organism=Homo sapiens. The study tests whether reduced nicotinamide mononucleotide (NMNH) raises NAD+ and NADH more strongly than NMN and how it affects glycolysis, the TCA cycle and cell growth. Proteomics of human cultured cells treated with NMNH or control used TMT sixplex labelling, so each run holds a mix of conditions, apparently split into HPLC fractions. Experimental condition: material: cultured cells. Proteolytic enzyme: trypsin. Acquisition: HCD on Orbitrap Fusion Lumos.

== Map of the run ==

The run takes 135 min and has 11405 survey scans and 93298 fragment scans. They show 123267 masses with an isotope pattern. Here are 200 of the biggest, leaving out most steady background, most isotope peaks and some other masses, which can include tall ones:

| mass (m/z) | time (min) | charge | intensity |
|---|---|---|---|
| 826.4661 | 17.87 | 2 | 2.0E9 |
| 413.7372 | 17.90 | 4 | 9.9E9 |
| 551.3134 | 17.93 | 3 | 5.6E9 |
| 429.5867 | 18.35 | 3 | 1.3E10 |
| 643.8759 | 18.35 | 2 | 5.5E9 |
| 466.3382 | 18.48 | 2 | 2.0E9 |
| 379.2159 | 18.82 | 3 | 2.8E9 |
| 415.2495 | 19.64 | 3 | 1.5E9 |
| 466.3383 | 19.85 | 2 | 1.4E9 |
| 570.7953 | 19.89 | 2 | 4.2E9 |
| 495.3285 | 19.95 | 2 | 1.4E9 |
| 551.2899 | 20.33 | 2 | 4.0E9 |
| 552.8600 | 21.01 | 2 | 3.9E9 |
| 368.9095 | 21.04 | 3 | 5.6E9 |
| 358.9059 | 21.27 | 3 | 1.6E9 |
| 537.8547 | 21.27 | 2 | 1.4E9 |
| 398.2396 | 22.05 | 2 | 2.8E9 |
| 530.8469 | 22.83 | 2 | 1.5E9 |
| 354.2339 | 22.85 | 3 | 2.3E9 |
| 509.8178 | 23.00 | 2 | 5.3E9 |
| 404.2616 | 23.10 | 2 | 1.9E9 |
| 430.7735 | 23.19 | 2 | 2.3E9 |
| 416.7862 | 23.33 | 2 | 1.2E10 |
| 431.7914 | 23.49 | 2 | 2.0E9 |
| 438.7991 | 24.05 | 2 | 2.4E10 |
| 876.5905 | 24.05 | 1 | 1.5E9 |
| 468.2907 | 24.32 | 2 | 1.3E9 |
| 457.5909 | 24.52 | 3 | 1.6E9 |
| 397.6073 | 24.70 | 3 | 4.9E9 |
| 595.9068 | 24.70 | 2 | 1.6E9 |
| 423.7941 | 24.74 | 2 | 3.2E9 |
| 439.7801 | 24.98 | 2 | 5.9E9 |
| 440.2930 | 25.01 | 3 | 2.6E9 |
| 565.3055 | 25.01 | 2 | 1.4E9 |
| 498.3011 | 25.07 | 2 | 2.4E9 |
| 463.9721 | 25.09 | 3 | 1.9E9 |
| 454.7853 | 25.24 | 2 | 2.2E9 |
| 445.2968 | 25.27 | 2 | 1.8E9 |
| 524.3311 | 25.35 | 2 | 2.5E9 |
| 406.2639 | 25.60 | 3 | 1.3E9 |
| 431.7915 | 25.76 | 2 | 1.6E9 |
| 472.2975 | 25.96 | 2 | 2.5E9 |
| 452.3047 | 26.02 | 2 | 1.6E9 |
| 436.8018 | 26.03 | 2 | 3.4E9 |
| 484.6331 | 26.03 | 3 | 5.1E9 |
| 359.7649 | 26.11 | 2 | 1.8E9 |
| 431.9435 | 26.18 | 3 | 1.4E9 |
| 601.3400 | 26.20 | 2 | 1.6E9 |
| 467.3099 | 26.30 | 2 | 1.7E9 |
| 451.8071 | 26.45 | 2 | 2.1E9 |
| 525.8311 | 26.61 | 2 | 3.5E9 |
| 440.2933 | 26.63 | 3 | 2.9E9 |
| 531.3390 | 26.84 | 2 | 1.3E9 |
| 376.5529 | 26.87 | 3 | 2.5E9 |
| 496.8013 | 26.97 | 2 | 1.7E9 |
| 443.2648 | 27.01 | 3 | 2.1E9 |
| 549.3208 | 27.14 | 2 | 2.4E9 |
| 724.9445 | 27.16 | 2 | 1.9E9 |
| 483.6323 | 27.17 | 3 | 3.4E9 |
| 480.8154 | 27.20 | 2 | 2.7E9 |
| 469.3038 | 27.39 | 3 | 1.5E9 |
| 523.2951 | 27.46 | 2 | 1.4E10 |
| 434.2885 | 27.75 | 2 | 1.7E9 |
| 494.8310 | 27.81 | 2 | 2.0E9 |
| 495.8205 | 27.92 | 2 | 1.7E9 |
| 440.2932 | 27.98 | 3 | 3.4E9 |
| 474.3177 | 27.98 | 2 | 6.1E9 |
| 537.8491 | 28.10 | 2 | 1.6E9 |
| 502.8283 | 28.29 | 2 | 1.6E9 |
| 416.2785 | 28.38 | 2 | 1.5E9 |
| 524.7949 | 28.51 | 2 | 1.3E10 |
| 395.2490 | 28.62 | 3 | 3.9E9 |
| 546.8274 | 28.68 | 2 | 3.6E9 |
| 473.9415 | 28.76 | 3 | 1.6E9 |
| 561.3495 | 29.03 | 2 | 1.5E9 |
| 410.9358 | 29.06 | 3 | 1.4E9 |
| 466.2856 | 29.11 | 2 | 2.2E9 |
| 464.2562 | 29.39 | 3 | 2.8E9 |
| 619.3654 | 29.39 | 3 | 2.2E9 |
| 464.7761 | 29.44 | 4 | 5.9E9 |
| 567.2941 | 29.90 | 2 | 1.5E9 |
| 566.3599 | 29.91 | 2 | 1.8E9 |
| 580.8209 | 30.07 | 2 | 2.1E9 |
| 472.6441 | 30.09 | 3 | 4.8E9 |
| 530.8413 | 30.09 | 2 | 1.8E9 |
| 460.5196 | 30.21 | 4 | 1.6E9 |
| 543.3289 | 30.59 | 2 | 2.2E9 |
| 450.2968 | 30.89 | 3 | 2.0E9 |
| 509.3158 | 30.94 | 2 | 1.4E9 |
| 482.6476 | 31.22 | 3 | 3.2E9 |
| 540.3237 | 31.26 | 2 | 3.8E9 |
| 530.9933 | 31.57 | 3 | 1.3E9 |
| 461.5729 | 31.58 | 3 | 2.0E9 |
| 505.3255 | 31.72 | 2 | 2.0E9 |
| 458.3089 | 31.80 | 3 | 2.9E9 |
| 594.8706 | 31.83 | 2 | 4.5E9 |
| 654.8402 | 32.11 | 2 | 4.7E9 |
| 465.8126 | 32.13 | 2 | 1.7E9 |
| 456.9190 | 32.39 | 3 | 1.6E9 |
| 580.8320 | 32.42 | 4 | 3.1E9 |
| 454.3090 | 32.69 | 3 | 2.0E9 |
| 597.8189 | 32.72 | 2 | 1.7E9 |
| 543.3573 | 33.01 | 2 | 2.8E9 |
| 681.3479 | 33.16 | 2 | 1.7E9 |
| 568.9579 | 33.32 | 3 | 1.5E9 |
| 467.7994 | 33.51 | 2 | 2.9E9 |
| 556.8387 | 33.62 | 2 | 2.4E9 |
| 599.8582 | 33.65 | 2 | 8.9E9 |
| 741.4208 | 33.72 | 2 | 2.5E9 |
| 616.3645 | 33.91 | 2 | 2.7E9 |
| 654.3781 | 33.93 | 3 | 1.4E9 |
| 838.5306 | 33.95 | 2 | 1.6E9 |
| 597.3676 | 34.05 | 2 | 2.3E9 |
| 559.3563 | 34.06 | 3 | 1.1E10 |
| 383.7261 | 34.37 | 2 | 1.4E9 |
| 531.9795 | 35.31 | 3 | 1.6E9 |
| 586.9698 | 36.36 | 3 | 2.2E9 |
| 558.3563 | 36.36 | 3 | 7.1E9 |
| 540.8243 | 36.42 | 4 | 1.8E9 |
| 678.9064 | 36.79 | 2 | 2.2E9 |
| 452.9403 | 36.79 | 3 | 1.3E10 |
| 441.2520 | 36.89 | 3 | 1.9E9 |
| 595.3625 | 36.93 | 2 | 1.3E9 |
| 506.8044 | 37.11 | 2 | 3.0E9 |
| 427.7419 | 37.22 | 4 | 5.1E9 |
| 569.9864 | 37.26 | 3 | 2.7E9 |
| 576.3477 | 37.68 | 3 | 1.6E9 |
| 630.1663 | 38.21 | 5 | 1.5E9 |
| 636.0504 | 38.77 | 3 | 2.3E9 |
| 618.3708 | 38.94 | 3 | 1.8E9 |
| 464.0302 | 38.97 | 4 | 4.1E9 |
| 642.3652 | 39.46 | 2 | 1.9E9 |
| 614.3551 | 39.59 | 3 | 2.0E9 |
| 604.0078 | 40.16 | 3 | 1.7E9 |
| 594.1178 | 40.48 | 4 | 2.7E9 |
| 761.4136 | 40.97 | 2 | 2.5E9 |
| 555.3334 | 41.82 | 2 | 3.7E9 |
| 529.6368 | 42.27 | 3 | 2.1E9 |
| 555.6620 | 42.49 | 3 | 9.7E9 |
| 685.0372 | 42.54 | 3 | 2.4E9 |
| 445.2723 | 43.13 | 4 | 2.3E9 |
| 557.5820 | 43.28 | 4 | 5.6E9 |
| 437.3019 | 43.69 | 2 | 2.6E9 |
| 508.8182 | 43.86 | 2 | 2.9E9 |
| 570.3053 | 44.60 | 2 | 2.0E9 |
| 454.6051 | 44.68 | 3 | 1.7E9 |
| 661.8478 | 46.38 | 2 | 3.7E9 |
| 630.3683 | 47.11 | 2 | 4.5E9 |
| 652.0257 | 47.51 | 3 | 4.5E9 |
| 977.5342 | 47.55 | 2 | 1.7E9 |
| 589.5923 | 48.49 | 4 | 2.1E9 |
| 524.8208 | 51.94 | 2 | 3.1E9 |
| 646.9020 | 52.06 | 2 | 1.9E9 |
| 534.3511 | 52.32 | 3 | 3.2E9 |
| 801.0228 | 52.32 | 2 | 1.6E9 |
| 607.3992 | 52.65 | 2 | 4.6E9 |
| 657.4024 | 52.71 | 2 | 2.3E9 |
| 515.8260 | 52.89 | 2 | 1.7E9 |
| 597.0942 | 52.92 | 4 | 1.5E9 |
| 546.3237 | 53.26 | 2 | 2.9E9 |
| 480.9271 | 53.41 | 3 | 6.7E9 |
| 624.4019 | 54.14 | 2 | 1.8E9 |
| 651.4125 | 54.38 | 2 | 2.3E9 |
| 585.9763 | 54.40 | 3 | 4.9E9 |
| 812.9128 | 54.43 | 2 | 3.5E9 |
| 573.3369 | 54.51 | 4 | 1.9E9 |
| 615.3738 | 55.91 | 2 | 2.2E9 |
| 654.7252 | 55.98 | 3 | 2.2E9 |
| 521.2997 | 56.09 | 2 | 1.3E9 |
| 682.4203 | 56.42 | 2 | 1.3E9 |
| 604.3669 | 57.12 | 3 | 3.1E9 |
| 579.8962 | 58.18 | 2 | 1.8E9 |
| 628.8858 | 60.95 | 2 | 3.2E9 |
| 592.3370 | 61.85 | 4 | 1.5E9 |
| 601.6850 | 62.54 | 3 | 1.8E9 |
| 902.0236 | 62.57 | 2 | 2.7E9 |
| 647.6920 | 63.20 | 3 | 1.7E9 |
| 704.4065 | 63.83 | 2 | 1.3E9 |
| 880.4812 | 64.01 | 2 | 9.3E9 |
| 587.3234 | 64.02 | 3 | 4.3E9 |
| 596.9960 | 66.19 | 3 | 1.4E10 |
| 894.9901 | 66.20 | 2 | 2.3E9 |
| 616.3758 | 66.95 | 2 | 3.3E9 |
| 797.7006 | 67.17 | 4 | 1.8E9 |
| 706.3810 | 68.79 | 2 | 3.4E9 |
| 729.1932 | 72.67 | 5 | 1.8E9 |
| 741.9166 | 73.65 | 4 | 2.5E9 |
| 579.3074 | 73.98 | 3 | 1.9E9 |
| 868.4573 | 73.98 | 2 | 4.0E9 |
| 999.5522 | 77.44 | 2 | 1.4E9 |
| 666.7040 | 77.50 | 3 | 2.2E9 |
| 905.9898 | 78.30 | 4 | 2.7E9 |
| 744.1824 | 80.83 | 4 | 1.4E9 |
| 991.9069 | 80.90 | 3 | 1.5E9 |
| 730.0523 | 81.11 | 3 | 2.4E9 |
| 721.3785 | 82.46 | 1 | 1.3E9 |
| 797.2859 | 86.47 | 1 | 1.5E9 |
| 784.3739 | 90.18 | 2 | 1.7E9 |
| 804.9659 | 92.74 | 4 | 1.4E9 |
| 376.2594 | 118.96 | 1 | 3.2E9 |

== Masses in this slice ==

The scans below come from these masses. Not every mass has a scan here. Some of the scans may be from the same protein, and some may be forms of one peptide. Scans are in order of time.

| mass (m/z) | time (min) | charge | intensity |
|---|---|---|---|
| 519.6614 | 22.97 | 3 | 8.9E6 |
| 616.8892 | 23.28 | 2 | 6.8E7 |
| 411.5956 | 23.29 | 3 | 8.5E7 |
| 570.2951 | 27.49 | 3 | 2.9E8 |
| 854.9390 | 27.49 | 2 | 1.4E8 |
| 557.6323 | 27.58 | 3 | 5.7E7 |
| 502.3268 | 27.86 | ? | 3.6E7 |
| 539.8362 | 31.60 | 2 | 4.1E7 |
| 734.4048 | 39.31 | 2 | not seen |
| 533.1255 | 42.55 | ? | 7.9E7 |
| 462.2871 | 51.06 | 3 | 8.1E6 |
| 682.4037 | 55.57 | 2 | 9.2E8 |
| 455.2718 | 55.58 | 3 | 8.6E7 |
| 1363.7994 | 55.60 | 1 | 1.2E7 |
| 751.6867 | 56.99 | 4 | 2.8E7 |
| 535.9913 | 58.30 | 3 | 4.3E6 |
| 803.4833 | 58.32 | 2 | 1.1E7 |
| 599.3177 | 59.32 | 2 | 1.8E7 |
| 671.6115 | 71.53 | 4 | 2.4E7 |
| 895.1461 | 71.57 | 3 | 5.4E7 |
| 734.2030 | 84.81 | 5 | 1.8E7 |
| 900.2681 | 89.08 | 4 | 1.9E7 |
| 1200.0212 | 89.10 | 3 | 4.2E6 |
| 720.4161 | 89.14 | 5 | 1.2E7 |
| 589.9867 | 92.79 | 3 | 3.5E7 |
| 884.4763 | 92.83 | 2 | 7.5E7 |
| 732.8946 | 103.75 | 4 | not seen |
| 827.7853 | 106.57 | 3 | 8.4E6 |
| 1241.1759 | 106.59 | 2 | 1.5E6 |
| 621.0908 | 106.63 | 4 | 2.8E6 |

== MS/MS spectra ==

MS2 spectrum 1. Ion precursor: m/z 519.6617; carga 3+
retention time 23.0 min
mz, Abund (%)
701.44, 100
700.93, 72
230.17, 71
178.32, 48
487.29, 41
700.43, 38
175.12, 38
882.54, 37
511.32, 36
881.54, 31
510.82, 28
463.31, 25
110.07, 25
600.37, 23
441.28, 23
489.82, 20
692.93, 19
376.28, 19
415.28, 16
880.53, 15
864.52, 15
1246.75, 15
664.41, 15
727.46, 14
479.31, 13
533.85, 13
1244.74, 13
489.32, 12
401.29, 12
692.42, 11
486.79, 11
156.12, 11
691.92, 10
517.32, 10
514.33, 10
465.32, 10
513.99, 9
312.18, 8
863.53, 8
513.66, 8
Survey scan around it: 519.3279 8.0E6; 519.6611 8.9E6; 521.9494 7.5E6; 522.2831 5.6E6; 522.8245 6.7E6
Peptide: [+229.1629]-LK[+229.1629]EQHSK[+229.1629] (90%)
From: FGFR1 oncogene partner 2 (FGFR1OP2, Q9NVK5)
Identified fragments: cleaved tag 230.17, y2 463.31, H immonium 110.07, y3 600.37, y1 376.28, b3++ 415.28, b4++ 479.31, precursor-NH3+++ iso1 514.33, precursor-NH3+++ 513.99

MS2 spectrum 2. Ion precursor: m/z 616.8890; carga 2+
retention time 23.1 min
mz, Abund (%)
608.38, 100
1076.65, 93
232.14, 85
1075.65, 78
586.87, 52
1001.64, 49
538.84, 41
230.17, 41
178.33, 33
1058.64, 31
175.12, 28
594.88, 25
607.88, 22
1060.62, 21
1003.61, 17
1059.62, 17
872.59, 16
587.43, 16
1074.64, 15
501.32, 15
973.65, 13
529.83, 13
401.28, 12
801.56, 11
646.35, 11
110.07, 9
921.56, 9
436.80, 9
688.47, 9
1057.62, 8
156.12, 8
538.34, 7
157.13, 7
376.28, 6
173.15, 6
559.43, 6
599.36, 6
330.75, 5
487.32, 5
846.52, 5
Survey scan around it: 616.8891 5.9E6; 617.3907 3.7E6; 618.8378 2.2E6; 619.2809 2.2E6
Peptide: [+229.1629]-K[+229.1629]TIAEGR (98%)
From: Signal recognition particle 19 kDa protein (SRP19, P09132)
Identified fragments: precursor-NH3++ 608.38, y2 232.14, b5 1001.64, cleaved tag 230.17, y1 175.12, precursor-H2O++ 607.88, b4 872.59, b1 587.43, b5++ 501.32, a5 973.65, b6++ 529.83, b3 801.56, y6 646.35, b4++ 436.80, b2 688.47, a1 559.43

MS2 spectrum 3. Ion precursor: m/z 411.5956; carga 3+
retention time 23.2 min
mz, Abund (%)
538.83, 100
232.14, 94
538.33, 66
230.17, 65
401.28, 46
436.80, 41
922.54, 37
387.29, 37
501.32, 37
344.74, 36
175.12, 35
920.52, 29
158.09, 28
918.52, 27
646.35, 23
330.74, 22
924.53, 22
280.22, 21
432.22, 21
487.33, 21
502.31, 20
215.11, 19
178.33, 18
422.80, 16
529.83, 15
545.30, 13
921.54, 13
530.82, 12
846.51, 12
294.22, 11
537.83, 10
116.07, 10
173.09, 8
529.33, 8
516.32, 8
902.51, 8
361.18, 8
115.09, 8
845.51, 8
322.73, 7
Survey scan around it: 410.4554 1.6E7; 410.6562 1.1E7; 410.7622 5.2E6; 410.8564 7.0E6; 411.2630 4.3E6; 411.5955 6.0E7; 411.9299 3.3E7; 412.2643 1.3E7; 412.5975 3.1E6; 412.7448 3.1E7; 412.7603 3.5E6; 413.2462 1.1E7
The same neutral mass as scan 2, at another charge and at about the same time. Recurring here: scan 2's b4++, b5++, y1, y2 and y6.
Peptide: [+229.1629]-K[+229.1629]TIAEGR (99%)
From: Signal recognition particle 19 kDa protein (SRP19, P09132)
Identified fragments: y2 232.14, cleaved tag 230.17, b3++ 401.28, b4++ 436.80, b5++ 501.32, b2++ 344.74, y1 175.12, y1-NH3 158.09, y6 646.35, y4 432.22, y2-NH3 215.11, y5 545.30, b1++ 294.22, y3 361.18

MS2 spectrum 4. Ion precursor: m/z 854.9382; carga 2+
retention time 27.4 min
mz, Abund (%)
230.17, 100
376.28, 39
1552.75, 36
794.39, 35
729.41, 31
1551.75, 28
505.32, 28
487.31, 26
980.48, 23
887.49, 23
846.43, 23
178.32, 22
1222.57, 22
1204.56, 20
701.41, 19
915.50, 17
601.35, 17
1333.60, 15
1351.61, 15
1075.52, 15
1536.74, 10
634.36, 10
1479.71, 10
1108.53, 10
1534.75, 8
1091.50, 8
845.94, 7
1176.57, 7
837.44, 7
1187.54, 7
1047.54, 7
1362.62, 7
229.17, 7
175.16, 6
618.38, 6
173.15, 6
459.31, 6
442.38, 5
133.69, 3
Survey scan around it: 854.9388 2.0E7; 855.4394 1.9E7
Peptide: [+229.1629]-KENQWC[+57.0215]EEK[+229.1629] (70%); alternatively K[+229.1629]ENQWC[+57.0215]EEK[+229.1629] (30%)
The fragments leave the site open.
From: S-phase kinase-associated protein 1 (SKP1, P63208)
Identified fragments (first sequence): cleaved tag 230.17, y1 376.28, y4 794.39, b4 729.41, y2 505.32, b2 487.31, y5 980.48, a5 887.49, precursor-NH3++ 846.43, y7 1222.57, b7 1204.56, a4 701.41, b5 915.50, b3 601.35, b8 1333.60, y8 1351.61, b6 1075.52, y3 634.36, y6 1108.53, y6-NH3 1091.50, precursor-H2O++ 845.94, a7 1176.57, b7-NH3 1187.54, a2 459.31

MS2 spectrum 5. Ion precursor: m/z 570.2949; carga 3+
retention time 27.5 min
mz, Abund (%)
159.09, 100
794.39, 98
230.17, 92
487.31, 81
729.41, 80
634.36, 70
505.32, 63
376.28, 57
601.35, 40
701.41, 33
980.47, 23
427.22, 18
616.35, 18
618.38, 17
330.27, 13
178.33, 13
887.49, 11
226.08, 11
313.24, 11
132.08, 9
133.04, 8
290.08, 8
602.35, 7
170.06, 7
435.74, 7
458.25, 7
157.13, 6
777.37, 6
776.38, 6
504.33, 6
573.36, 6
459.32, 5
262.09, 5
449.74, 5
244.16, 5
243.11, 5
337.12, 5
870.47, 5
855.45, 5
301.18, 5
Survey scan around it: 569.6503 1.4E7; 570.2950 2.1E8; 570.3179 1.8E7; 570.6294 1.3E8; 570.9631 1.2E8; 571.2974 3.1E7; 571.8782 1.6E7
Peptide: K[+229.1629]ENQWC[+57.0215]EEK[+229.1629] (85%); alternatively [+229.1629]-KENQWC[+57.0215]EEK[+229.1629] (10%)
The fragments leave the site open.
From: S-phase kinase-associated protein 1 (SKP1, P63208)
Identified fragments (first sequence): W immonium 159.09, y4 794.39, cleaved tag 230.17, b2 487.31, b4 729.41, y3 634.36, y2 505.32, y1 376.28, b3 601.35, a4 701.41, y5 980.47, y3-H2O 616.35, a1 330.27, C(cam) immonium 133.04, C[+57.0215]E internal 290.08, b5++ 458.25, y4-NH3 777.37, y4-H2O 776.38, a3 573.36, a2 459.32, C[+57.0215]E-CO internal 262.09, b5-NH3++ 449.74, b2++ 244.16, NQ internal 243.11, b3++ 301.18

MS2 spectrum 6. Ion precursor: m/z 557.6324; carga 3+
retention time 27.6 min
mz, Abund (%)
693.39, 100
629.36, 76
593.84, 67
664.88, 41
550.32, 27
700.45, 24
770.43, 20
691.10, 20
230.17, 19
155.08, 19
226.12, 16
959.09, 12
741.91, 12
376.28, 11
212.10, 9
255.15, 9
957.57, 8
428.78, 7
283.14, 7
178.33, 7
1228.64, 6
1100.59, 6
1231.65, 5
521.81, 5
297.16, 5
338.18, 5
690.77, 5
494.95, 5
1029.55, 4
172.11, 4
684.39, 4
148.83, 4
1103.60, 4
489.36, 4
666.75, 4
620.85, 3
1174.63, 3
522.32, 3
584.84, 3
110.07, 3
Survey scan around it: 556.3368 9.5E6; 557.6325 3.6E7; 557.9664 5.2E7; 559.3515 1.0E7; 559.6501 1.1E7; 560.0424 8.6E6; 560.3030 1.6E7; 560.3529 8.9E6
Peptide: MGPGAASGGERPNLK[+229.1629] (99%)
From: Ras-related protein Rab-1B (RAB1B, Q9H0U4) (or a close relative)
Identified fragments: y12++ 693.39, y10++ 629.36, y9++ 593.84, y11++ 664.88, y8++ 550.32, y4 700.45, y14++ 770.43, cleaved tag 230.17, GP internal 155.08, PGA internal 226.12, y13++ 741.91, y1 376.28, PN internal 212.10, y5++ 428.78, GPGA internal 283.14, y7++ 521.81, PGAA internal 297.16, y13+++ 494.95, y12-H2O++ 684.39, y2 489.36, y10-NH3++ 620.85, y9-H2O++ 584.84

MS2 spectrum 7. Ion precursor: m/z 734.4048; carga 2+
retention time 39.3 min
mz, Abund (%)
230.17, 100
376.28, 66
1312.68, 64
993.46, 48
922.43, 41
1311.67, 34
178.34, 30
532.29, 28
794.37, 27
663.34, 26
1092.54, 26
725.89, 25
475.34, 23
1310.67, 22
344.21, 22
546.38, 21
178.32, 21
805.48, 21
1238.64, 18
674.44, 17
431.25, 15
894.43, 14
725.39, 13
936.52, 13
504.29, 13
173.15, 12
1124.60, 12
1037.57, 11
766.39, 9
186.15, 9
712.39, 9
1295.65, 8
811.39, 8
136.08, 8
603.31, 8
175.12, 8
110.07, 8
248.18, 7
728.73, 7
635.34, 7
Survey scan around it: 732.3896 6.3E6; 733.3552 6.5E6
Peptide: [+229.1629]-NSTMMQAVK[+229.1629] (99%)
From: mRNA-decapping enzyme 1A (DCP1A, Q9NPI6)
Identified fragments: cleaved tag 230.17, y1 376.28, b7 993.46, b6 922.43, b3 532.29, b5 794.37, b4 663.34, b8 1092.54, precursor-NH3++ 725.89, y2 475.34, b1 344.21, y3 546.38, y5 805.48, y4 674.44, b2 431.25, a6 894.43, precursor-H2O++ 725.39, y6 936.52, a3 504.29, y8 1124.60, y7 1037.57, a4 635.34

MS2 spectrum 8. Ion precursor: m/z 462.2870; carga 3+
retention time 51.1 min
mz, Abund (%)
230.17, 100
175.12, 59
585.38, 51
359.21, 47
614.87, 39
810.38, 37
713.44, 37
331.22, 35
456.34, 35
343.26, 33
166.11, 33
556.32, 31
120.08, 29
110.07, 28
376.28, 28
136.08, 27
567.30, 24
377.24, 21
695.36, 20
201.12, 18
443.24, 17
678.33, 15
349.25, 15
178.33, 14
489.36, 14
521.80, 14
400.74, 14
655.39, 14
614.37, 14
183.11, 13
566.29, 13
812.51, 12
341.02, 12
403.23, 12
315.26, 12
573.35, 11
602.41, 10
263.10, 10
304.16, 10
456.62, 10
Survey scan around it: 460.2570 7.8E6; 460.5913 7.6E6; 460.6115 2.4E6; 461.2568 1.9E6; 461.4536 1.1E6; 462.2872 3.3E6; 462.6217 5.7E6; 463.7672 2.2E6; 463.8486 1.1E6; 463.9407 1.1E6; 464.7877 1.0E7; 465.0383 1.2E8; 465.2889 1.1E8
Peptide: [+229.1629]-IIEQVLERR (99%)
From: Vacuolar protein sorting-associated protein 33B (VPS33B, Q9H267)
Identified fragments: cleaved tag 230.17, y1 175.12, b3 585.38, b4 713.44, y2 331.22, b2 456.34, b1 343.26, y2++ 166.11, y4-NH3 556.32, y3-NH3 443.24, y8++ 521.80, y6++ 400.74, y5-NH3 655.39, b5 812.51, a1 315.26, y4 573.35, precursor-NH3+++ 456.62

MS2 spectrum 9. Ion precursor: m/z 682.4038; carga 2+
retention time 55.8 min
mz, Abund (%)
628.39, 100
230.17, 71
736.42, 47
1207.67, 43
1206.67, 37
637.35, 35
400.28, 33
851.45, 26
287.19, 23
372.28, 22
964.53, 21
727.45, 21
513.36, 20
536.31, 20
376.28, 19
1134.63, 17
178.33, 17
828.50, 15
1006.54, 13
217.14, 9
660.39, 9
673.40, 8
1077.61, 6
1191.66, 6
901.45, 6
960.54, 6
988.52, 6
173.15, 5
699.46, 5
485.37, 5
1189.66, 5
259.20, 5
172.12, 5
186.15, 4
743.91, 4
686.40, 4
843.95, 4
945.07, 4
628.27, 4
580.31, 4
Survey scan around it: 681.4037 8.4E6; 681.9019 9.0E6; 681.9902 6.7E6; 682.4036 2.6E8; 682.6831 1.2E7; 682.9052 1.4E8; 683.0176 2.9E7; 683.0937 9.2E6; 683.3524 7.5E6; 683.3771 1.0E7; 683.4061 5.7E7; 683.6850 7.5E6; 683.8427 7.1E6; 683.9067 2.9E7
Peptide: [+229.1629]-GLLDVTC[+57.0215]K[+229.1629] (99%)
From: S-phase kinase-associated protein 1 (SKP1, P63208)
Identified fragments: b4 628.39, cleaved tag 230.17, y4 736.42, y3 637.35, b2 400.28, y5 851.45, b1 287.19, a2 372.28, y6 964.53, b5 727.45, b3 513.36, y2 536.31, y1 376.28, b6 828.50, precursor-H2O++ 673.40, y7 1077.61, a7 960.54, b7 988.52, a5 699.46, a3 485.37, a1 259.20

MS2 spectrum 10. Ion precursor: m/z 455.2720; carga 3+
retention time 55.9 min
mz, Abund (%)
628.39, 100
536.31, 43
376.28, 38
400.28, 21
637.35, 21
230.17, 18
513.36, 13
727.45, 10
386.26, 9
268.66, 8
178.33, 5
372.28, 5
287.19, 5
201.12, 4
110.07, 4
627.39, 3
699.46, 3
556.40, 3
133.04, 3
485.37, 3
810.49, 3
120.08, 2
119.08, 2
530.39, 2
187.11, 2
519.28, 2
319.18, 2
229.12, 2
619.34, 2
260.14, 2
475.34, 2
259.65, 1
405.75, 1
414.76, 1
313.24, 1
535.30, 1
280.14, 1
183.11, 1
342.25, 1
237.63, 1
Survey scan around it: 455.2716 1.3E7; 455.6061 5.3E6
The same neutral mass as scan 9, at another charge and at about the same time. Recurring here: that scan's b1, b2, b3, b4, b5, y1, y2 and y3.
Peptide: [+229.1629]-GLLDVTC[+57.0215]K[+229.1629] (99%)
From: S-phase kinase-associated protein 1 (SKP1, P63208)
Identified fragments: b4 628.39, y2 536.31, y1 376.28, b2 400.28, y3 637.35, cleaved tag 230.17, b3 513.36, b5 727.45, y2++ 268.66, a2 372.28, b1 287.19, VT internal 201.12, a5 699.46, C(cam) immonium 133.04, a3 485.37, b6-H2O 810.49, y2-NH3 519.28, y3++ 319.18, LD internal 229.12, y3-H2O 619.34, y2-NH3++ 260.14, VT-H2O internal 183.11

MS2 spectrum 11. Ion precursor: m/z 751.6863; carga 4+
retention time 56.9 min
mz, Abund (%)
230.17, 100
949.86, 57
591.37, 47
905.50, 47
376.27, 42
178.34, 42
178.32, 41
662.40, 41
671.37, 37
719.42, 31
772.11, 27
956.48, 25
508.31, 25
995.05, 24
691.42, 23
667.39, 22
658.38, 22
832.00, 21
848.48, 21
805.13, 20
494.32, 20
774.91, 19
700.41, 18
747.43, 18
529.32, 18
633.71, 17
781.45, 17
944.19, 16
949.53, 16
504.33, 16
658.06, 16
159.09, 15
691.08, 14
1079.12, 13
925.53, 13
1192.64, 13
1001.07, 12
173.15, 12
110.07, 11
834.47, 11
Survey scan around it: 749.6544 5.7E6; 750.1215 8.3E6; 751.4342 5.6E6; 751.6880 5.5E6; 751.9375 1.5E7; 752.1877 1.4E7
Peptide: [+229.1629]-GLEEK[+229.1629]PGGDK[+229.1629]LSTVGWASQK[+229.1629] (99%)
From: Denticleless protein homolog (DTL, Q9NZJ0)
Identified fragments: cleaved tag 230.17, y3 591.37, y6 905.50, y1 376.27, y4 662.40, b9++ 671.37, b15+++ 719.42, b5++ 508.31, y15++ 995.05, b13+++ 667.39, y11++ 832.00, y5 848.48, b17+++ 805.13, b14+++ 700.41, precursor-NH3++++ 747.43, b3 529.32, b12+++ 633.71, b16+++ 781.45, y2 504.33, W immonium 159.09, y9 1192.64

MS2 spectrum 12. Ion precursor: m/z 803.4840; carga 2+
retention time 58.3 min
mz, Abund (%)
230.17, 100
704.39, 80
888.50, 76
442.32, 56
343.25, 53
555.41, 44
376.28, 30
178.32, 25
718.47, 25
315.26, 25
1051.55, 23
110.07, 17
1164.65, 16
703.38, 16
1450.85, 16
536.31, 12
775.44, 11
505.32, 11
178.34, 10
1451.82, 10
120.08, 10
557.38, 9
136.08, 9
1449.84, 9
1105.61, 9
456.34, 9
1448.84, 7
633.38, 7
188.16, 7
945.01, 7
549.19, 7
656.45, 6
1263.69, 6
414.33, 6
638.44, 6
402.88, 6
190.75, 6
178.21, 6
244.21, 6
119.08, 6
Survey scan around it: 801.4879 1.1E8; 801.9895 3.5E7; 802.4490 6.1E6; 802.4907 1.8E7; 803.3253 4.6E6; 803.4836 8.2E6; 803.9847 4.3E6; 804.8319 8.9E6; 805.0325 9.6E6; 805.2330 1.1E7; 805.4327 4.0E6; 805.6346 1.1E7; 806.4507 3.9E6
Peptide: [+229.1629]-LVLYPSAQEK[+229.1629] (99%)
From: 2',5'-phosphodiesterase 12 (PDE12, Q6L8Q7)
Identified fragments: cleaved tag 230.17, y6 888.50, b2 442.32, b1 343.25, b3 555.41, y1 376.28, b4 718.47, a1 315.26, y7 1051.55, y8 1164.65, y2 505.32, Y immonium 136.08, y3 633.38, a2 414.33

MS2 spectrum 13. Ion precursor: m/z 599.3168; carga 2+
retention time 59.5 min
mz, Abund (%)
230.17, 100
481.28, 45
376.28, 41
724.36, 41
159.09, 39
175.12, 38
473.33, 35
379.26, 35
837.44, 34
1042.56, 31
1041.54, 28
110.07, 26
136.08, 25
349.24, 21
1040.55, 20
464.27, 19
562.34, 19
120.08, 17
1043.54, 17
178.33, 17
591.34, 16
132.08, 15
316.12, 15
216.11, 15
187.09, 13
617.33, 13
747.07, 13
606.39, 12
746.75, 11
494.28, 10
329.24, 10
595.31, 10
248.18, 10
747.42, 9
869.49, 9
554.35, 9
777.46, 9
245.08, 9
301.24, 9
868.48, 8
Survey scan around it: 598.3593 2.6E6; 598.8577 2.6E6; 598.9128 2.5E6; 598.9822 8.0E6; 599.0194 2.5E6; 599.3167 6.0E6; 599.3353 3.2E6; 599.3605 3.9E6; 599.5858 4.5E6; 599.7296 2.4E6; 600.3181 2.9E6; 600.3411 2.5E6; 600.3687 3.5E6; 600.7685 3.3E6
Peptide: [+229.1629]-MAYELWR (95%)
From: Vacuolar protein sorting-associated protein 33B (VPS33B, Q9H267)
Identified fragments: cleaved tag 230.17, b4 724.36, W immonium 159.09, y1 175.12, b5 837.44, Y immonium 136.08, b3 595.31

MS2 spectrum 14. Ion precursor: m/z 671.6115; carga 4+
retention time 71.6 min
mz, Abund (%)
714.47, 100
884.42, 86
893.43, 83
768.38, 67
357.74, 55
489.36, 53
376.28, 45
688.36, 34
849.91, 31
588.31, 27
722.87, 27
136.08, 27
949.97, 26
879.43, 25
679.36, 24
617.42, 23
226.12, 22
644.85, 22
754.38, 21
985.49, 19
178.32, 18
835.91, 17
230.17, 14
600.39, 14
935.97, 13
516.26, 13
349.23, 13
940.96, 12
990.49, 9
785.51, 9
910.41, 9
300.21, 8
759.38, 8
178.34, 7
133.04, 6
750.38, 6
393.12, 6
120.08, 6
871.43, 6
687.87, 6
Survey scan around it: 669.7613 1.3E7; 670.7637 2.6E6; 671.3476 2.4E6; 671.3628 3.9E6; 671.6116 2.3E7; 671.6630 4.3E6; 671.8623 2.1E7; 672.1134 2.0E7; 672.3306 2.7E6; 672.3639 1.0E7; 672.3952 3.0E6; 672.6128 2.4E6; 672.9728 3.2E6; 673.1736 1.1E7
Peptide: [+229.1629]-GNDQVRFELSC[+57.0215]YSLAPQIK[+229.1629] (99%)
From: Argininosuccinate synthase (ASS1, P00966)
Identified fragments: y4 714.47, b13-H2O++ 884.42, b13++ 893.43, b11++ 768.38, y4++ 357.74, y2 489.36, y1 376.28, b10++ 688.36, b12++ 849.91, b8++ 588.31, Y immonium 136.08, b14++ 949.97, b10-H2O++ 679.36, y3 617.42, PQ internal 226.12, b9++ 644.85, b15++ 985.49, cleaved tag 230.17, y3-NH3 600.39, b3 516.26, y4-NH3++ 349.23, b14-H2O++ 940.96, y5 785.51, b11-H2O++ 759.38, C(cam) immonium 133.04, F immonium 120.08

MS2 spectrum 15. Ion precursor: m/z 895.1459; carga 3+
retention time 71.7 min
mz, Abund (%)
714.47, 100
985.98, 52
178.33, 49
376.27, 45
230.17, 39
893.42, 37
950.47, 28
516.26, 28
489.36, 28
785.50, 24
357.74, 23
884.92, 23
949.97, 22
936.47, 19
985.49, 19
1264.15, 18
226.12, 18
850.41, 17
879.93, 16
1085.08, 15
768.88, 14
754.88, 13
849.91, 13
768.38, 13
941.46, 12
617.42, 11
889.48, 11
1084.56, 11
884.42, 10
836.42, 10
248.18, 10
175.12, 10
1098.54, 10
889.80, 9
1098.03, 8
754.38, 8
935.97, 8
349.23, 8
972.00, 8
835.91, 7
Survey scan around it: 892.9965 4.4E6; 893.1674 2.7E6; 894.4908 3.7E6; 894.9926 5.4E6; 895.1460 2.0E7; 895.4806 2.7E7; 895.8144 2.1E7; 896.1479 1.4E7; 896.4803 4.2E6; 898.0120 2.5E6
Same neutral mass as scan 14, at another charge and at about the same time. The peaks in common include that scan's b14++, b15++, y1, y2, y3, y4, y4++ and y5.
Peptide: [+229.1629]-GNDQVRFELSC[+57.0215]YSLAPQIK[+229.1629] (99%)
From: Argininosuccinate synthase (ASS1, P00966)
Identified fragments: y4 714.47, y1 376.27, cleaved tag 230.17, b13++ 893.42, b3 516.26, y2 489.36, y5 785.50, y4++ 357.74, b13-NH3++ 884.92, b14++ 949.97, b15++ 985.49, PQ internal 226.12, b12++ iso1 850.41, b11++ iso1 768.88, b12++ 849.91, b11++ 768.38, b14-NH3++ 941.46, y3 617.42, precursor-NH3+++ 889.48, b13-H2O++ 884.42, b17++ 1098.03, y4-NH3++ 349.23

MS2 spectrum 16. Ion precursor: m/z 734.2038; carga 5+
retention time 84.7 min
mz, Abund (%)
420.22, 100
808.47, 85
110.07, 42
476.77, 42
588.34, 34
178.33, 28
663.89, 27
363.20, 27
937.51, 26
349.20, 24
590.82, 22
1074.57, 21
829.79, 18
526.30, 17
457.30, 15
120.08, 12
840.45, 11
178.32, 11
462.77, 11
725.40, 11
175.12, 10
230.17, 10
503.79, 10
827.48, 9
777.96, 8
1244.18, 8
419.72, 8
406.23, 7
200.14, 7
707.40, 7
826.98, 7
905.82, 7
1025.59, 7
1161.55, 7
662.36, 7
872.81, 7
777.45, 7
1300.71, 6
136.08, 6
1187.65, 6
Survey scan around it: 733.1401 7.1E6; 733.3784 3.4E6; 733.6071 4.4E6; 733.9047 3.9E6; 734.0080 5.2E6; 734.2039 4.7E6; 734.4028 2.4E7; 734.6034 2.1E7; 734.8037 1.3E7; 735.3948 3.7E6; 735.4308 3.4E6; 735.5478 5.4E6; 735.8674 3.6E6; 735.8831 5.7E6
Peptide: [+229.1629]-LNMHNLVEPVNK[+229.1629]DLEFQLHEPFLLYR (90%)
From: mRNA-decapping enzyme 1A (DCP1A, Q9NPI6)
Identified fragments: b5++ 420.22, y6 808.47, H immonium 110.07, b6++ 476.77, b3 588.34, b4++ 363.20, y7 937.51, b8++ 590.82, y8 1074.57, y18+++ 829.79, b7++ 526.30, b2 457.30, F immonium 120.08, b4 725.40, y1 175.12, cleaved tag 230.17, y18++ 1244.18, y20+++ 905.82, y19+++ 872.81, Y immonium 136.08, y9 1187.65

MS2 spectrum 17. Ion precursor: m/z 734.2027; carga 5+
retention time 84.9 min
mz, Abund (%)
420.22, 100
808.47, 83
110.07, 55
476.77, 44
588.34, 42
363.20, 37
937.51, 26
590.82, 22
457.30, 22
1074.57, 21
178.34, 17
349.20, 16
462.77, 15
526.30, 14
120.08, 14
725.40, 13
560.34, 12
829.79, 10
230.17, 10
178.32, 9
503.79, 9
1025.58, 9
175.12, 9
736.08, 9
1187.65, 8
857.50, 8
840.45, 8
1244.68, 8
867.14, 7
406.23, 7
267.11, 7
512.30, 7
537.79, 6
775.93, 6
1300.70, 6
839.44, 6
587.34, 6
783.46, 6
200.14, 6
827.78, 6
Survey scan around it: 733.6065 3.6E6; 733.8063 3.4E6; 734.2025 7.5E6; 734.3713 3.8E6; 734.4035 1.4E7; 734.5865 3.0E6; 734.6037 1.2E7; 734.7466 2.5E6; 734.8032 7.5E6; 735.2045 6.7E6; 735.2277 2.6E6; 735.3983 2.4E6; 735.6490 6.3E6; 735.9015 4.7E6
The same precursor as scan 16 and at about the same time. The peaks in common include scan 16's b7++, b8++, y1, y6, y7, y8, y9 and y18+++.
Peptide: [+229.1629]-LNMHNLVEPVNK[+229.1629]DLEFQLHEPFLLYR (90%)
From: mRNA-decapping enzyme 1A (DCP1A, Q9NPI6)
Identified fragments: b5++ 420.22, y6 808.47, H immonium 110.07, b6++ 476.77, b3 588.34, b4++ 363.20, y7 937.51, b8++ 590.82, b2 457.30, y8 1074.57, b7++ 526.30, F immonium 120.08, b4 725.40, a3 560.34, y18+++ 829.79, cleaved tag 230.17, y1 175.12, y9 1187.65, HE internal 267.11, y8++ 537.79, b5 839.44, NK[+229.1629]D internal 587.34, PVNK[+229.1629]D internal 783.46

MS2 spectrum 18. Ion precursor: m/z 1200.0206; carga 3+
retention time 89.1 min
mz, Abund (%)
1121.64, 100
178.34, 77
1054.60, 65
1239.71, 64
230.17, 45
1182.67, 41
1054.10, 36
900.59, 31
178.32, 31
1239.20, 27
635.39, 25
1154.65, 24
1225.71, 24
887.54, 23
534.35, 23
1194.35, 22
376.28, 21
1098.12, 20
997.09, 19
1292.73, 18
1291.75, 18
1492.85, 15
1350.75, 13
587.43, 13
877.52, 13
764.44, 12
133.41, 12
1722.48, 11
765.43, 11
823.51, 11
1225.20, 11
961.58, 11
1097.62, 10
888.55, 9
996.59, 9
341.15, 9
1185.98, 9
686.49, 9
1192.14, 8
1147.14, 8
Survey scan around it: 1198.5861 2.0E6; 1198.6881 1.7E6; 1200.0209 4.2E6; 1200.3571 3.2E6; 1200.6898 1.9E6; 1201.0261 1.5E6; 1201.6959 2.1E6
Peptide: [+229.1629]-K[+229.1629]VVDNTTAK[+229.1629]EFADSLGIPFLETSAK[+229.1629] (99%)
From: Ras-related protein Rab-1B (RAB1B, Q9H0U4) (or a close relative)
Identified fragments: y8 1121.64, b13++ iso1 1054.60, b17++ iso1 1239.71, cleaved tag 230.17, b16++ 1182.67, b13++ 1054.10, b4 900.59, b17++ 1239.20, y4 635.39, b10++ 887.54, y3 534.35, precursor-NH3+++ 1194.35, y1 376.28, b14++ iso1 1098.12, b12++ iso1 997.09, y20++ 1292.73, y10 1291.75, b1 587.43, y6 877.52, y5 764.44, b14++ 1097.62, b12++ 996.59, b2 686.49, y17-H2O++ 1147.14

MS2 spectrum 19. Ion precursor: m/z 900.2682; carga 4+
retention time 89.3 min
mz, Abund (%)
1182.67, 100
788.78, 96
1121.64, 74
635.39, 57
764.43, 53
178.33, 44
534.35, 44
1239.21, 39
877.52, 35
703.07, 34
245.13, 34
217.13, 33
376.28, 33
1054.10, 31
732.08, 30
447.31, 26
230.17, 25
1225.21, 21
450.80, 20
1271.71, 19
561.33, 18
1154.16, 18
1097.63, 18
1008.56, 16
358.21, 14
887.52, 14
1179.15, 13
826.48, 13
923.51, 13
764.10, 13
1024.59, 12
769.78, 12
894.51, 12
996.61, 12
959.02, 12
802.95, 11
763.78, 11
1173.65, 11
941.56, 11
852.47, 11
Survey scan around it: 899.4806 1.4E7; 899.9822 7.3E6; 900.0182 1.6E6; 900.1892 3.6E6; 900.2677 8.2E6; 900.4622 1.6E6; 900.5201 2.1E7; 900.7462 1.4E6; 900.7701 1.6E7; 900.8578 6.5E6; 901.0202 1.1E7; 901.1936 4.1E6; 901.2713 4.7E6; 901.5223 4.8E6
The same neutral mass as scan 18, at another charge and at about the same time. Shared peaks include that scan's b16++, b17++, y1, y3, y4, y5, y6 and y8.
Peptide: [+229.1629]-K[+229.1629]VVDNTTAK[+229.1629]EFADSLGIPFLETSAK[+229.1629] (99%)
From: Ras-related protein Rab-1B (RAB1B, Q9H0U4) (or a close relative)
Identified fragments: b16++ 1182.67, b16+++ 788.78, y8 1121.64, y4 635.39, y5 764.43, y3 534.35, b17++ 1239.21, y6 877.52, b13+++ 703.07, PF internal 245.13, PF-CO internal 217.13, y1 376.28, b13++ 1054.10, b14+++ 732.08, y2 447.31, cleaved tag 230.17, b4++ 450.80, y8++ 561.33, b15++ 1154.16, b14++ 1097.63, IPF internal 358.21, b17+++ 826.48, y7 1024.59, b15+++ 769.78, b16-H2O++ 1173.65

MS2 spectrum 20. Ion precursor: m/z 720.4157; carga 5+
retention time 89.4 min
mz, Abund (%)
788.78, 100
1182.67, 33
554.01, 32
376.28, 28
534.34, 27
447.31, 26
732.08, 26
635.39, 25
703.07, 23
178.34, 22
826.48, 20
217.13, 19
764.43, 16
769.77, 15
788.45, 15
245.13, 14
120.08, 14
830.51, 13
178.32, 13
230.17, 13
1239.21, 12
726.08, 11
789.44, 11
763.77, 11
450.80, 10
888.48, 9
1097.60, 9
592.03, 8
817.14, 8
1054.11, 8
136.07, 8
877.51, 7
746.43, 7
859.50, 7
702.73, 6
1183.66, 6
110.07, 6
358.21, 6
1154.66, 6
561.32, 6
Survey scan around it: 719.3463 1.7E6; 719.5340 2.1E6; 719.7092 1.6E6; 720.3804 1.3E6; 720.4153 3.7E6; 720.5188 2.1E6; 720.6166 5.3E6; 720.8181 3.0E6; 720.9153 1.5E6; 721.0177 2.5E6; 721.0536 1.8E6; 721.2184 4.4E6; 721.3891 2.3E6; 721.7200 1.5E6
The same neutral mass as scan 19, at another charge and at about the same time. Shared peaks include scan 19's b17++, b17+++, y1, y2, y3, y4, y5 and y8++.
Peptide: [+229.1629]-K[+229.1629]VVDNTTAK[+229.1629]EFADSLGIPFLETSAK[+229.1629] (99%)
From: Ras-related protein Rab-1B (RAB1B, Q9H0U4) (or a close relative)
Identified fragments: b16+++ 788.78, b16++ 1182.67, y1 376.28, y3 534.34, y2 447.31, b14+++ 732.08, y4 635.39, b13+++ 703.07, b17+++ 826.48, PF-CO internal 217.13, y5 764.43, b15+++ 769.77, PF internal 245.13, F immonium 120.08, cleaved tag 230.17, b17++ 1239.21, b4++ 450.80, b10+++ 592.03, b13++ 1054.11, y12++ 746.43, y6-H2O 859.50, IPF internal 358.21, y8++ 561.32

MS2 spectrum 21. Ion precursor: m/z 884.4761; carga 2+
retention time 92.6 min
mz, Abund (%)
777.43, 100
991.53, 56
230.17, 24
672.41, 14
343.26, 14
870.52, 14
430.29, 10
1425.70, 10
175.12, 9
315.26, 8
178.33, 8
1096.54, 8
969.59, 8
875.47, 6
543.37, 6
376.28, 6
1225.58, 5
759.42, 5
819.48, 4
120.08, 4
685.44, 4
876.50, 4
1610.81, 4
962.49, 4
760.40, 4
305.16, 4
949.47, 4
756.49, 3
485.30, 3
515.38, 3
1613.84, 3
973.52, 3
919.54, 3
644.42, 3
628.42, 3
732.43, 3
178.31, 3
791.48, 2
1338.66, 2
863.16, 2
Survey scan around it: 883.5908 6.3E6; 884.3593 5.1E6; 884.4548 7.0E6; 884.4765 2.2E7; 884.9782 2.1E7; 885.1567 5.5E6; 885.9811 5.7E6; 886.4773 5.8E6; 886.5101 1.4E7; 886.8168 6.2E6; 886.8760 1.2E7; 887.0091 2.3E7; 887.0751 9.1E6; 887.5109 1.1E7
Peptide: [+229.1629]-LSLEFGDPASSLFR (99%)
From: 2',5'-phosphodiesterase 12 (PDE12, Q6L8Q7)
Identified fragments: y7 777.43, b7 991.53, cleaved tag 230.17, b4 672.41, b1 343.26, b2 430.29, y13 1425.70, y1 175.12, a1 315.26, y10 1096.54, precursor-H2O++ 875.47, b3 543.37, y11 1225.58, y7-H2O 759.42, b5 819.48, F immonium 120.08, b6 876.50, y7-NH3 760.40, y2-NH3 305.16, y9 949.47, a3 515.38, b7-H2O 973.52, a4 644.42, a5 791.48, y12 1338.66
Probably mixed in: [+229.1629]-ILATGANVILTTGGIDDM[+15.9949]C[+57.0215]LK[+229.1629]/3 at m/z 884.16, with y1 376.28, b4 628.42, b5 685.44, b6 756.49, b7 870.52, b8 969.59

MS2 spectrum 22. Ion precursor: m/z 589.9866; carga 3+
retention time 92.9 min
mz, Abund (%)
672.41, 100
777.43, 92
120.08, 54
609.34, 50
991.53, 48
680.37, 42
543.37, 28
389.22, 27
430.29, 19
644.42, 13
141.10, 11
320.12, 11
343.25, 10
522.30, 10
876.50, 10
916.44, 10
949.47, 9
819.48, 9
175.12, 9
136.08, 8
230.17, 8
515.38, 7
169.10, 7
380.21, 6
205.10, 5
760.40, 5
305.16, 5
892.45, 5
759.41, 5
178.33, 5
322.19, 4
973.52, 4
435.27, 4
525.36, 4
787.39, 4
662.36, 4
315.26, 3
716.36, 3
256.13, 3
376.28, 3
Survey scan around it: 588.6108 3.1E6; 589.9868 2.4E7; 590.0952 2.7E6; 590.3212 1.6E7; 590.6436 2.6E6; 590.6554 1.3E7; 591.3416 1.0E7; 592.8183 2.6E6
Same neutral mass as scan 21, at another charge and at about the same time. Shared peaks include scan 21's b3, b4, b5, b6, b7, y1, y7 and y9.
Peptide: [+229.1629]-LSLEFGDPASSLFR (99%)
From: 2',5'-phosphodiesterase 12 (PDE12, Q6L8Q7)
Identified fragments: b4 672.41, y7 777.43, F immonium 120.08, y5 609.34, b7 991.53, y6 680.37, b3 543.37, y7++ 389.22, b2 430.29, a4 644.42, PA-CO internal 141.10, FGD internal 320.12, b1 343.25, y4 522.30, b6 876.50, y9 949.47, b5 819.48, y1 175.12, cleaved tag 230.17, a3 515.38, PA internal 169.10, y7-H2O++ 380.21, FG internal 205.10, y7-NH3 760.40, y2-NH3 305.16, y8 892.45, y7-H2O 759.41, y2 322.19, b7-H2O 973.52, y3 435.27, b3-H2O 525.36, y6-H2O 662.36, a1 315.26, PAS internal 256.13

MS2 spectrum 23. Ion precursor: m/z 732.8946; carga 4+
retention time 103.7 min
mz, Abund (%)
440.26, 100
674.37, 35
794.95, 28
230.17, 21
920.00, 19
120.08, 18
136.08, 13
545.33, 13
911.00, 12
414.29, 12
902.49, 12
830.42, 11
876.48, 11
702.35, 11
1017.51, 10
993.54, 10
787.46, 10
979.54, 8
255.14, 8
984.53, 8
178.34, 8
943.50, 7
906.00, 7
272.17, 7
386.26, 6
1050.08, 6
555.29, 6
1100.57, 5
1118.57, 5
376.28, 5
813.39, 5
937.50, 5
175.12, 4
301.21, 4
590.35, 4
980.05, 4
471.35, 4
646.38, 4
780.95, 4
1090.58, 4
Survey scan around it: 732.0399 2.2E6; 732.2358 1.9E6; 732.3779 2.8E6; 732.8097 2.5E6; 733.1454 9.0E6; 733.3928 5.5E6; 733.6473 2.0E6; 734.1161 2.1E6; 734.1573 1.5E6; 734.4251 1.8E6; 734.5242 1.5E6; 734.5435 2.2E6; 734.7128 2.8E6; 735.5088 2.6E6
Peptide: [+229.1629]-AIMELDDTLK[+229.1629]YSFLQFDPAPR (99%)
From: Serine/threonine-protein phosphatase 2A catalytic subunit alpha isoform (PPP2CA, P67775) (or a close relative)
Identified fragments: y4 440.26, b4 674.37, b10++ 794.95, cleaved tag 230.17, b12++ 920.00, F immonium 120.08, Y immonium 136.08, b3 545.33, b12-H2O++ 911.00, b2 414.29, b6 902.49, y7 830.42, b11++ 876.48, y6 702.35, b7 1017.51, b13++ 993.54, b5 787.46, y2-NH3 255.14, b13-H2O++ 984.53, y8 943.50, y13++ 906.00, y2 272.17, b14++ 1050.08, y5 555.29, b8 1118.57, y7-NH3 813.39, y1 175.12, b1 301.21, LK[+229.1629] internal 471.35, a4 646.38, y9 1090.58

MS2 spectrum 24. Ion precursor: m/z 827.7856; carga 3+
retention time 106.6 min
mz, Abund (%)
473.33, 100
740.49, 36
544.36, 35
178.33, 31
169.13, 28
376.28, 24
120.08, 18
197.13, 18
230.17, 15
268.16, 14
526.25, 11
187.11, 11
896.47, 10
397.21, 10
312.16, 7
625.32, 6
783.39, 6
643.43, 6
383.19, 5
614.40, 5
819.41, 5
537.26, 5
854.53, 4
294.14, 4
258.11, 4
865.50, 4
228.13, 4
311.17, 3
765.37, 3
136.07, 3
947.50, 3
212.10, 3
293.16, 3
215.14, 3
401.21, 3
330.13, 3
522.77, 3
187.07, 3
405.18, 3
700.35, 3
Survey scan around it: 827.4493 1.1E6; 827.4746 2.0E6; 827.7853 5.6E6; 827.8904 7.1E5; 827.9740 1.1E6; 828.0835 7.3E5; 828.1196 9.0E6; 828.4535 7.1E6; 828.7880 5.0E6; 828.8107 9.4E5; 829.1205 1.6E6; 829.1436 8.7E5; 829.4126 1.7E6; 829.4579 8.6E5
Peptide: DVPVAEEVSALFAGELNPVAPK[+229.1629] (90%)
From: AP-3 complex subunit delta-1 (AP3D1, O14617)
Identified fragments: y2 473.33, y5 740.49, y3 544.36, VP-CO internal 169.13, y1 376.28, F immonium 120.08, VP internal 197.13, cleaved tag 230.17, PVA internal 268.16, PVAEE internal 526.25, a2 187.11, PVAE internal 397.21, b3 312.16, PVAEEV internal 625.32, y4 643.43, y6 854.53, b3-H2O 294.14, AGE internal 258.11, LN internal 228.13, NPV internal 311.17, NP internal 212.10, AEE internal 330.13, GE internal 187.07, FAGE internal 405.18

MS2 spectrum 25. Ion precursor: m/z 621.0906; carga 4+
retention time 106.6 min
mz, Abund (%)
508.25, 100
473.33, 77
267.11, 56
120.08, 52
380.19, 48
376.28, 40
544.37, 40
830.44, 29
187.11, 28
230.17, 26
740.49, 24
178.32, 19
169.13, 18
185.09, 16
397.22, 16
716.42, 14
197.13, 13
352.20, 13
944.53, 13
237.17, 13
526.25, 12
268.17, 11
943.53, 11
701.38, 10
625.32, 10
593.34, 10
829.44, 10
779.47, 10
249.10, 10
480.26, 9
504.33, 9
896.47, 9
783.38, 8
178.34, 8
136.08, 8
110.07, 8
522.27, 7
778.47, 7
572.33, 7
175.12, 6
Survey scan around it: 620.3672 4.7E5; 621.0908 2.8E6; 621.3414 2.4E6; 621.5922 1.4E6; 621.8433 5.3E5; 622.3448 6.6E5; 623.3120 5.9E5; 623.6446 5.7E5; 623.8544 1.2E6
Same neutral mass as scan 24, in a different charge state and at about the same time. The peaks in common include that scan's y1, y2, y3 and y5.
Peptide: DVPVAEEVSALFAGELNPVAPK[+229.1629] (60%)
From: AP-3 complex subunit delta-1 (AP3D1, O14617), if the peptide is right
Identified fragments: y2 473.33, F immonium 120.08, y1 376.28, y3 544.37, a2 187.11, cleaved tag 230.17, y5 740.49, y2++ 237.17, PVAEE internal 526.25, PVA internal 268.17, PVAEEV internal 625.32

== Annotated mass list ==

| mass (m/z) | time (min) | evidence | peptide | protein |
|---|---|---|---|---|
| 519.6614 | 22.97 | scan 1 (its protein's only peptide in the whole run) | [+229.1629]-LK[+229.1629]EQHSK[+229.1629] | FGFR1OP2 (rests on one peptide) |
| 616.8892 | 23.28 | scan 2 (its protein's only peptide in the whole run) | [+229.1629]-K[+229.1629]TIAEGR | SRP19 (rests on one peptide) |
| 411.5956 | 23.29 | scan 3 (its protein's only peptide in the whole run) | [+229.1629]-K[+229.1629]TIAEGR | SRP19 (rests on one peptide) |
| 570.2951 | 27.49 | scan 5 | K[+229.1629]ENQWC[+57.0215]EEK[+229.1629] (site uncertain) | SKP1 |
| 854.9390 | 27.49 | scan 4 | [+229.1629]-KENQWC[+57.0215]EEK[+229.1629] (site uncertain) | SKP1 |
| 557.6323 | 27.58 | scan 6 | MGPGAASGGERPNLK[+229.1629] | RAB1B (or a close relative) |
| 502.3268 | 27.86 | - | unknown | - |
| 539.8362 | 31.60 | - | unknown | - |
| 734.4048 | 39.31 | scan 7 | [+229.1629]-NSTMMQAVK[+229.1629] | DCP1A |
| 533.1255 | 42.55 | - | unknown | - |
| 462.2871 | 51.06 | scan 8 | [+229.1629]-IIEQVLERR | VPS33B |
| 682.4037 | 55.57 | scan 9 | [+229.1629]-GLLDVTC[+57.0215]K[+229.1629] | SKP1 |
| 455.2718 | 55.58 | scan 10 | [+229.1629]-GLLDVTC[+57.0215]K[+229.1629] | SKP1 |
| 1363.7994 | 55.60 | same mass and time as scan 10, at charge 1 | [+229.1629]-GLLDVTC[+57.0215]K[+229.1629] | SKP1 |
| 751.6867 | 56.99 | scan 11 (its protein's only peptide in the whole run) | [+229.1629]-GLEEK[+229.1629]PGGDK[+229.1629]LSTVGWASQK[+229.1629] | DTL (rests on one peptide) |
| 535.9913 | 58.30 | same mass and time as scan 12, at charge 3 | [+229.1629]-LVLYPSAQEK[+229.1629] | PDE12 |
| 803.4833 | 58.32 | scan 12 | [+229.1629]-LVLYPSAQEK[+229.1629] | PDE12 |
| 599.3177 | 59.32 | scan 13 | [+229.1629]-MAYELWR | VPS33B |
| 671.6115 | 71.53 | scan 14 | [+229.1629]-GNDQVRFELSC[+57.0215]YSLAPQIK[+229.1629] | ASS1 |
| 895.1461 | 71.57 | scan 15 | [+229.1629]-GNDQVRFELSC[+57.0215]YSLAPQIK[+229.1629] | ASS1 |
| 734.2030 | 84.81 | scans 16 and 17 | [+229.1629]-LNMHNLVEPVNK[+229.1629]DLEFQLHEPFLLYR | DCP1A |
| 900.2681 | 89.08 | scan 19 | [+229.1629]-K[+229.1629]VVDNTTAK[+229.1629]EFADSLGIPFLETSAK[+229.1629] | RAB1B (or a close relative) |
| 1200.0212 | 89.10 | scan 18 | [+229.1629]-K[+229.1629]VVDNTTAK[+229.1629]EFADSLGIPFLETSAK[+229.1629] | RAB1B (or a close relative) |
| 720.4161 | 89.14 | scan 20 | [+229.1629]-K[+229.1629]VVDNTTAK[+229.1629]EFADSLGIPFLETSAK[+229.1629] | RAB1B (or a close relative) |
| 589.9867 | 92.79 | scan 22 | [+229.1629]-LSLEFGDPASSLFR | PDE12 |
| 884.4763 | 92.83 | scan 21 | [+229.1629]-LSLEFGDPASSLFR | PDE12 |
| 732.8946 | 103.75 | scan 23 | [+229.1629]-AIMELDDTLK[+229.1629]YSFLQFDPAPR | PPP2CA (or a close relative) |
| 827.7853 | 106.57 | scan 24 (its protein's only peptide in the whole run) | DVPVAEEVSALFAGELNPVAPK[+229.1629] | AP3D1 (rests on one peptide) |
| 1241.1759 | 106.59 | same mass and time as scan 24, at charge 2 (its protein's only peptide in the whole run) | DVPVAEEVSALFAGELNPVAPK[+229.1629] | AP3D1 (rests on one peptide) |
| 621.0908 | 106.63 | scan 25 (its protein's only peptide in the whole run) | DVPVAEEVSALFAGELNPVAPK[+229.1629] (uncertain) | AP3D1, if the peptide is right (rests on one peptide) |

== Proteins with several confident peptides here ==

- Scans 4, 5, 9 and 10: 2 peptides of S-phase kinase-associated protein 1 (SKP1, P63208). These scans cover residues 114-121 and 155-163 of its 163 residues.
- Scans 6, 18, 19 and 20: 2 peptides of Ras-related protein Rab-1B (RAB1B, Q9H0U4). These scans cover residues 129-153 and 173-187 of its 201 residues. Each could also come from a close relative.
- Scans 7, 16 and 17: 2 peptides of mRNA-decapping enzyme 1A (DCP1A, Q9NPI6). These scans cover residues 73-98 and 338-346 of its 582 residues.
- Scans 8 and 13: 2 peptides of Vacuolar protein sorting-associated protein 33B (VPS33B, Q9H267). These scans cover residues 202-208 and 524-532 of its 617 residues.
- Scans 12, 21 and 22: 2 peptides of 2',5'-phosphodiesterase 12 (PDE12, Q6L8Q7). These scans cover residues 183-196 and 418-427 of its 609 residues.